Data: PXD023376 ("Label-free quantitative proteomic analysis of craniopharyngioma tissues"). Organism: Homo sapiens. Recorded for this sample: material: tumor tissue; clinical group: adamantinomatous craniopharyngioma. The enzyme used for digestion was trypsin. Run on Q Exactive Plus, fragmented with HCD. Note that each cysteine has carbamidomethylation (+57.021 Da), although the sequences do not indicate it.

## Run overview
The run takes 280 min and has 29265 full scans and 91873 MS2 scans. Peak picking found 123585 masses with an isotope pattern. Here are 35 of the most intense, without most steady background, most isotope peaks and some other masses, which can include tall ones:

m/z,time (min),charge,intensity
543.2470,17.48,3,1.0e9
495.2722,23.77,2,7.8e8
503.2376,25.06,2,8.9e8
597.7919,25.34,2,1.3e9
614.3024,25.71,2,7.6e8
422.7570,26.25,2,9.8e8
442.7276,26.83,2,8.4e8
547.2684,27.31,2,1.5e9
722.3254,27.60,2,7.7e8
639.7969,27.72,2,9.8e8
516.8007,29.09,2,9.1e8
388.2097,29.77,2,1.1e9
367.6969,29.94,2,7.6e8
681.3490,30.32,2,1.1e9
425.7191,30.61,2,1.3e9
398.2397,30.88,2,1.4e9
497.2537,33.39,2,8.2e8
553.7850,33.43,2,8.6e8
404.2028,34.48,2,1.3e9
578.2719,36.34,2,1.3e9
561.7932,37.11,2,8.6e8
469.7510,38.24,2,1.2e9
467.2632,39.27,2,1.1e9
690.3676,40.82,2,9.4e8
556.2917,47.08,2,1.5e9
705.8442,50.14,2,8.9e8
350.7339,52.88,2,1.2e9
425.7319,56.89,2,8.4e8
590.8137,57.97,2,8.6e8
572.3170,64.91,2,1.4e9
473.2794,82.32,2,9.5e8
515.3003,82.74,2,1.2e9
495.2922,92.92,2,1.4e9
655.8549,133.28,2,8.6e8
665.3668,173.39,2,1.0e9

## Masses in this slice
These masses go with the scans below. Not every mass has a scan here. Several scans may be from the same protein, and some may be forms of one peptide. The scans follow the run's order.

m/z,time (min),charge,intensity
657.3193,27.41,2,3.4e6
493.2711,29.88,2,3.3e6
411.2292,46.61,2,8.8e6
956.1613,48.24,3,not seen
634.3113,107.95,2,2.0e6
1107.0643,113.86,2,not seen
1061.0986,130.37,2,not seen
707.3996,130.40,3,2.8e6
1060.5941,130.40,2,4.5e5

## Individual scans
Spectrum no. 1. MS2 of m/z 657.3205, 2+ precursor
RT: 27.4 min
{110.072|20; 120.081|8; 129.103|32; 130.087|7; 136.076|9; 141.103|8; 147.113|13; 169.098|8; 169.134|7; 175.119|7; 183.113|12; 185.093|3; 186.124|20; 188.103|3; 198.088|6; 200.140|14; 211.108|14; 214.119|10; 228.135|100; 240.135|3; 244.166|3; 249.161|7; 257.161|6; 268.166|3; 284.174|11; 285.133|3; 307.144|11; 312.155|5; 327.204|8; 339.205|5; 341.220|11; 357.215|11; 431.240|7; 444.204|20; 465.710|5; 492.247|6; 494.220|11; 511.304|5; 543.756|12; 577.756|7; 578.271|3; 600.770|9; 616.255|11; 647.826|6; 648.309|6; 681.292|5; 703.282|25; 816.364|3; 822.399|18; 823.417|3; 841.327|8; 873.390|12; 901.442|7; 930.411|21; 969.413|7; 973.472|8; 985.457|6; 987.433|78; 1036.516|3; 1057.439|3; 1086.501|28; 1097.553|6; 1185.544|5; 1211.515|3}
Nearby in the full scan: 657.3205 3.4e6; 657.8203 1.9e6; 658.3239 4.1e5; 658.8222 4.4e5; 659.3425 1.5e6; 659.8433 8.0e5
Ion assignments:
- imm. H, 110.072
- y1-H2O, 129.103
- y1-NH3, 130.087
- y1, 147.113
- internal-NV-CO, 186.124
- a2, 200.140
- b2-NH3, 211.108
- internal-NV, 214.119
- b2, 228.135
- y2, 307.144
- b3, 327.204
- y3, 444.204
- y9(2+), 465.710
- y10(2+), 494.220
- y11(2+), 543.756
- y5, 616.255
- prec-H2O(2+), 648.309
- y6, 703.282
- y7, 816.364
- y8, 873.390
- y9, 930.411
- y10, 987.433
- y11, 1086.501
Sequence: INVGGGLSGDHCK [0.90]
Source protein: Complement component C8 alpha chain (C8A, P07357)

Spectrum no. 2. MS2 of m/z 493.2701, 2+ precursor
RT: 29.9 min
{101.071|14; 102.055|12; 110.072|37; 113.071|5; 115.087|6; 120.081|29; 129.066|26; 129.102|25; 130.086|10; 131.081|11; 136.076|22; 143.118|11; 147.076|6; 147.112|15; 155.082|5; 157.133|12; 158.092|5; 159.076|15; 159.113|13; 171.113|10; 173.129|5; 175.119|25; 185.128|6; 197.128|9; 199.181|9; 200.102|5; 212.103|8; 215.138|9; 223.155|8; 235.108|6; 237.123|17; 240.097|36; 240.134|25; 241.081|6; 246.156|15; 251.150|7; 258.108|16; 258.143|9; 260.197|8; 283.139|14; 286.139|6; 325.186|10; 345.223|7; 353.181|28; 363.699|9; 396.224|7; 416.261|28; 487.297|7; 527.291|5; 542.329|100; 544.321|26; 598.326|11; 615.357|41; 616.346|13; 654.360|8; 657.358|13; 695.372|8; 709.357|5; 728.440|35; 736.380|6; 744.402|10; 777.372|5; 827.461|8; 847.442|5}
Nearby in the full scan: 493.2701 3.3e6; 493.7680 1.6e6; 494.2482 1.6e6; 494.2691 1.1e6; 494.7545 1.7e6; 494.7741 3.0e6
Ion assignments:
- imm. Q, 101.071
- y1-H2O, 129.102
- y1-NH3, 130.086
- a2, 131.081
- y1, 147.112
- b2, 159.076
- b3-H2O, 240.134
- b3, 258.143
- y2, 260.197
- internal-PGQ, 283.139
- internal-VAD, 286.139
- internal-PGQL, 396.224
- y5, 542.329
- y6, 657.358
- y8, 827.461
Sequence: ASVADPGQLK [0.95]
Source protein: Synaptotagmin-like protein 1 (SYTL1, Q8IYJ3)
Likely co-fragmented peptide: EQLAQAVAR (2+, m/z 493.27): y1 175.119, y2 246.156, b2 258.108, y3 345.223, y4 416.261, y5 544.321, y6 615.357, y7 728.440

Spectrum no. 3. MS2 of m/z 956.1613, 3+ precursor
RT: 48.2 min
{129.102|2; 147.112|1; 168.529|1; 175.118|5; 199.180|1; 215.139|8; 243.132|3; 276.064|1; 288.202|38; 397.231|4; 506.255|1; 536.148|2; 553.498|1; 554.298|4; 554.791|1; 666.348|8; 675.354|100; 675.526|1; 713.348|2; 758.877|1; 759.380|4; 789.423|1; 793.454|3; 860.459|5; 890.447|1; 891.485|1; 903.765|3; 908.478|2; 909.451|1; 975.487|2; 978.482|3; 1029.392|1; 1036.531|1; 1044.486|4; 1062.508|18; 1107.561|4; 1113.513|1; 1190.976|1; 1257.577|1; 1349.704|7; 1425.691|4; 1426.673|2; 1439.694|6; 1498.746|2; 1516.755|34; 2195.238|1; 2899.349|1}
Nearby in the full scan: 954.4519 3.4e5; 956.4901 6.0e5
Ion assignments:
- y1, 175.118
- internal-IE-CO, 215.139
- internal-IE, 243.132
- y2, 288.202
- y8(2+), 506.255
- y11-H2O(2+), 666.348
- y11(2+), 675.354
- b13(2+), 759.380
- y13(2+), 789.423
- y16-NH3(2+), 975.487
- y11, 1349.704
Sequence: DSLDIEVKQNFIDPLQN[+0.9840]LHDKDLR [0.50]
Source protein: Endophilin-A1 (SH3GL2, Q99962), if the peptide is right

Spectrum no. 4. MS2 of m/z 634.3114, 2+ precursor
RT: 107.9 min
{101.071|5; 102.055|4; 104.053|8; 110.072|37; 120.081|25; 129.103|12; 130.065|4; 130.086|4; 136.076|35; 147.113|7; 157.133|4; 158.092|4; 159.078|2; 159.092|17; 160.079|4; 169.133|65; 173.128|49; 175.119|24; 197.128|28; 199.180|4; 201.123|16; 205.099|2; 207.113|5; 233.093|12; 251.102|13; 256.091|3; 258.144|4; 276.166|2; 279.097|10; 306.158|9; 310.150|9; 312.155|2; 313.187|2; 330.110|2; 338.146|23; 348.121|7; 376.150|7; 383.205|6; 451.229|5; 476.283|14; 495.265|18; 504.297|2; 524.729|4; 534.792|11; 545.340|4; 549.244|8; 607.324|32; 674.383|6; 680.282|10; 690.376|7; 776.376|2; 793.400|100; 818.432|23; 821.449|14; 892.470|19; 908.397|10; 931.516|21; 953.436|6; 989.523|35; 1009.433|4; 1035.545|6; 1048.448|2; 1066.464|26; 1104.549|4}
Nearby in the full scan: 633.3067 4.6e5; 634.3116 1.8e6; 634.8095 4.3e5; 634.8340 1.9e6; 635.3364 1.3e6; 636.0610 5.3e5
Ion assignments:
- imm. M, 104.053
- imm. Y, 136.076
- y1-NH3, 158.092
- imm. W, 159.092
- y1, 175.119
- a2, 251.102
- y2, 276.166
- b2, 279.097
- internal-DPV, 312.155
- b3, 376.150
- internal-PVW, 383.205
- y4, 476.283
- y8(2+), 495.265
- y5, 607.324
- y6-NH3, 776.376
- y6, 793.400
- y7, 892.470
- y8, 989.523
- y9, 1104.549
Sequence: YDPVWMTVTR [0.99]
Source protein: DNA repair protein complementing XP-C cells (XPC, Q01831)
Likely co-fragmented peptide: SLGTDLMNEMR (2+, m/z 633.80): b2 201.123, b3 258.144, y2 306.158, y4 549.244, y5 680.282, y7 908.397, y9 1066.464

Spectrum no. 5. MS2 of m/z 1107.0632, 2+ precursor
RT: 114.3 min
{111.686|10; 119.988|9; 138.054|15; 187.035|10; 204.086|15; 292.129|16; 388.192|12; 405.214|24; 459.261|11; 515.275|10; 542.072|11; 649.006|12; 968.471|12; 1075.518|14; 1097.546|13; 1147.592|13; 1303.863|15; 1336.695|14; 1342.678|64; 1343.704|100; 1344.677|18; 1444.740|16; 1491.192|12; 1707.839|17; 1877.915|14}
Ion assignments:
- y11, 1343.704
- y12, 1444.740
- b15, 1877.915
Sequence: HDSRRNTLEWCLPVIDAK isolated at M+3 [0.40]
Source protein: Coatomer subunit delta (ARCN1, P48444), if the peptide is right

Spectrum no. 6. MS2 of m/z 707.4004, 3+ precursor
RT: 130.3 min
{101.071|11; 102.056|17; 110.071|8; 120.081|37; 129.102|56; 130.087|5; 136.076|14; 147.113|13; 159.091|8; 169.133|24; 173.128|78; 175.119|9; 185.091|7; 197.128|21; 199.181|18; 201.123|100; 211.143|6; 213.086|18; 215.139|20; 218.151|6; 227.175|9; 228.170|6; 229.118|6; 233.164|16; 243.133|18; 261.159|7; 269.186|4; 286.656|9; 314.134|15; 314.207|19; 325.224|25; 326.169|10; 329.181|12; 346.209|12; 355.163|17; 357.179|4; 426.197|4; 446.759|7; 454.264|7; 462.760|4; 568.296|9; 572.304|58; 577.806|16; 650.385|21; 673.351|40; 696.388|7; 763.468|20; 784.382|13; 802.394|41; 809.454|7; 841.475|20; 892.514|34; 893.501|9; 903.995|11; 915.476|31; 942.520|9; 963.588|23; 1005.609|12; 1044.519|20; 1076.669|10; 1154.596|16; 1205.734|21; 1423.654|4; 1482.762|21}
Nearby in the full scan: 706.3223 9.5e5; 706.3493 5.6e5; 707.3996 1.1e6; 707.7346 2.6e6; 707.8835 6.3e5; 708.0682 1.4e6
Ion assignments:
- imm. Q, 101.071
- imm. E, 102.056
- y1-H2O, 129.102
- y1-NH3, 130.087
- y1, 147.113
- internal-PV-CO, 169.133
- a2, 173.128
- internal-PV, 197.128
- internal-LL-CO, 199.181
- b2, 201.123
- internal-LP, 211.143
- internal-EI-CO, 215.139
- y2, 218.151
- internal-LL, 227.175
- internal-VK, 228.170
- internal-VE, 229.118
- internal-EI, 243.133
- y5(2+), 286.656
- b3, 314.207
- internal-PVK, 325.224
- internal-PVE, 326.169
- y3-NH3, 329.181
- y3, 346.209
- internal-PEQ, 355.163
- internal-PEQA, 426.197
- internal-KPVE, 454.264
- internal-PVEIE, 568.296
- y5, 572.304
- internal-PVKPVE, 650.385
- y6, 673.351
- y7-H2O, 784.382
- y7, 802.394
- y16(2+), 903.995
- y8, 915.476
- b9, 963.588
- y9, 1044.519
- b10, 1076.669
- y13, 1482.762
Sequence: SLLPVKPVEIEIETPEQAK [0.99]
Source protein: DNA repair protein complementing XP-C cells (XPC, Q01831)

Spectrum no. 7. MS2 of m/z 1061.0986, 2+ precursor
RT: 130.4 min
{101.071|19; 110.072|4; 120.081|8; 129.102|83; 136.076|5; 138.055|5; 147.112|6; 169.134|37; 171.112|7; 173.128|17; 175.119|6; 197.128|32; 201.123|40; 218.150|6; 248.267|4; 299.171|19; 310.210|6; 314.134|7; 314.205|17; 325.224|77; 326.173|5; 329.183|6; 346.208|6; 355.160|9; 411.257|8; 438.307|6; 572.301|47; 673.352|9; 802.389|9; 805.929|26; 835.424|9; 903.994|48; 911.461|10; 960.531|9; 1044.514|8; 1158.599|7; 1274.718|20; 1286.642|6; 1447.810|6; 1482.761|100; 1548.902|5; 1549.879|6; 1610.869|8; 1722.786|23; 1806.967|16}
Ion assignments:
- imm. Q, 101.071
- y1-H2O, 129.102
- y1, 147.112
- internal-PV-CO, 169.134
- a2, 173.128
- internal-PV, 197.128
- b2, 201.123
- y2, 218.150
- internal-LPV, 310.210
- b3, 314.205
- internal-PVK, 325.224
- y3-NH3, 329.183
- y3, 346.208
- internal-PEQ, 355.160
- b4, 411.257
- internal-LPVK, 438.307
- y5, 572.301
- y6, 673.352
- y7, 802.389
- y14(2+), 805.929
- y16(2+), 903.994
- y17(2+), 960.531
- y9, 1044.514
- y11, 1286.642
- y13, 1482.761
- b14, 1548.902
- y14, 1610.869
- y16, 1806.967
Sequence: SLLPVKPVEIEIETPEQAK isolated at M+1 [0.99]
Source protein: DNA repair protein complementing XP-C cells (XPC, Q01831)

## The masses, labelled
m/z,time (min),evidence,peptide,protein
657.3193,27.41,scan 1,INVGGGLSGDHCK,C8A
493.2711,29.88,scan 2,ASVADPGQLK,SYTL1
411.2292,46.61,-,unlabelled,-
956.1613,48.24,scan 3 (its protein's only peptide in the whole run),DSLDIEVKQNFIDPLQN[+0.9840]LHDKDLR (only a guess),"SH3GL2, if the peptide is right (rests on one peptide)"
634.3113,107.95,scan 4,YDPVWMTVTR,XPC
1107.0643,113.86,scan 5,HDSRRNTLEWCLPVIDAK isolated at M+3 (only a guess),"ARCN1, if the peptide is right"
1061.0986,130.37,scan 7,SLLPVKPVEIEIETPEQAK isolated at M+1,XPC
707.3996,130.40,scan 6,SLLPVKPVEIEIETPEQAK,XPC
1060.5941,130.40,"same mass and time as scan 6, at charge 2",SLLPVKPVEIEIETPEQAK,XPC

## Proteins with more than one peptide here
- Scans 4, 6 and 7: 2 peptides of DNA repair protein complementing XP-C cells (XPC, Q01831). These scans cover residues 156-174 and 585-594 of its 940 residues.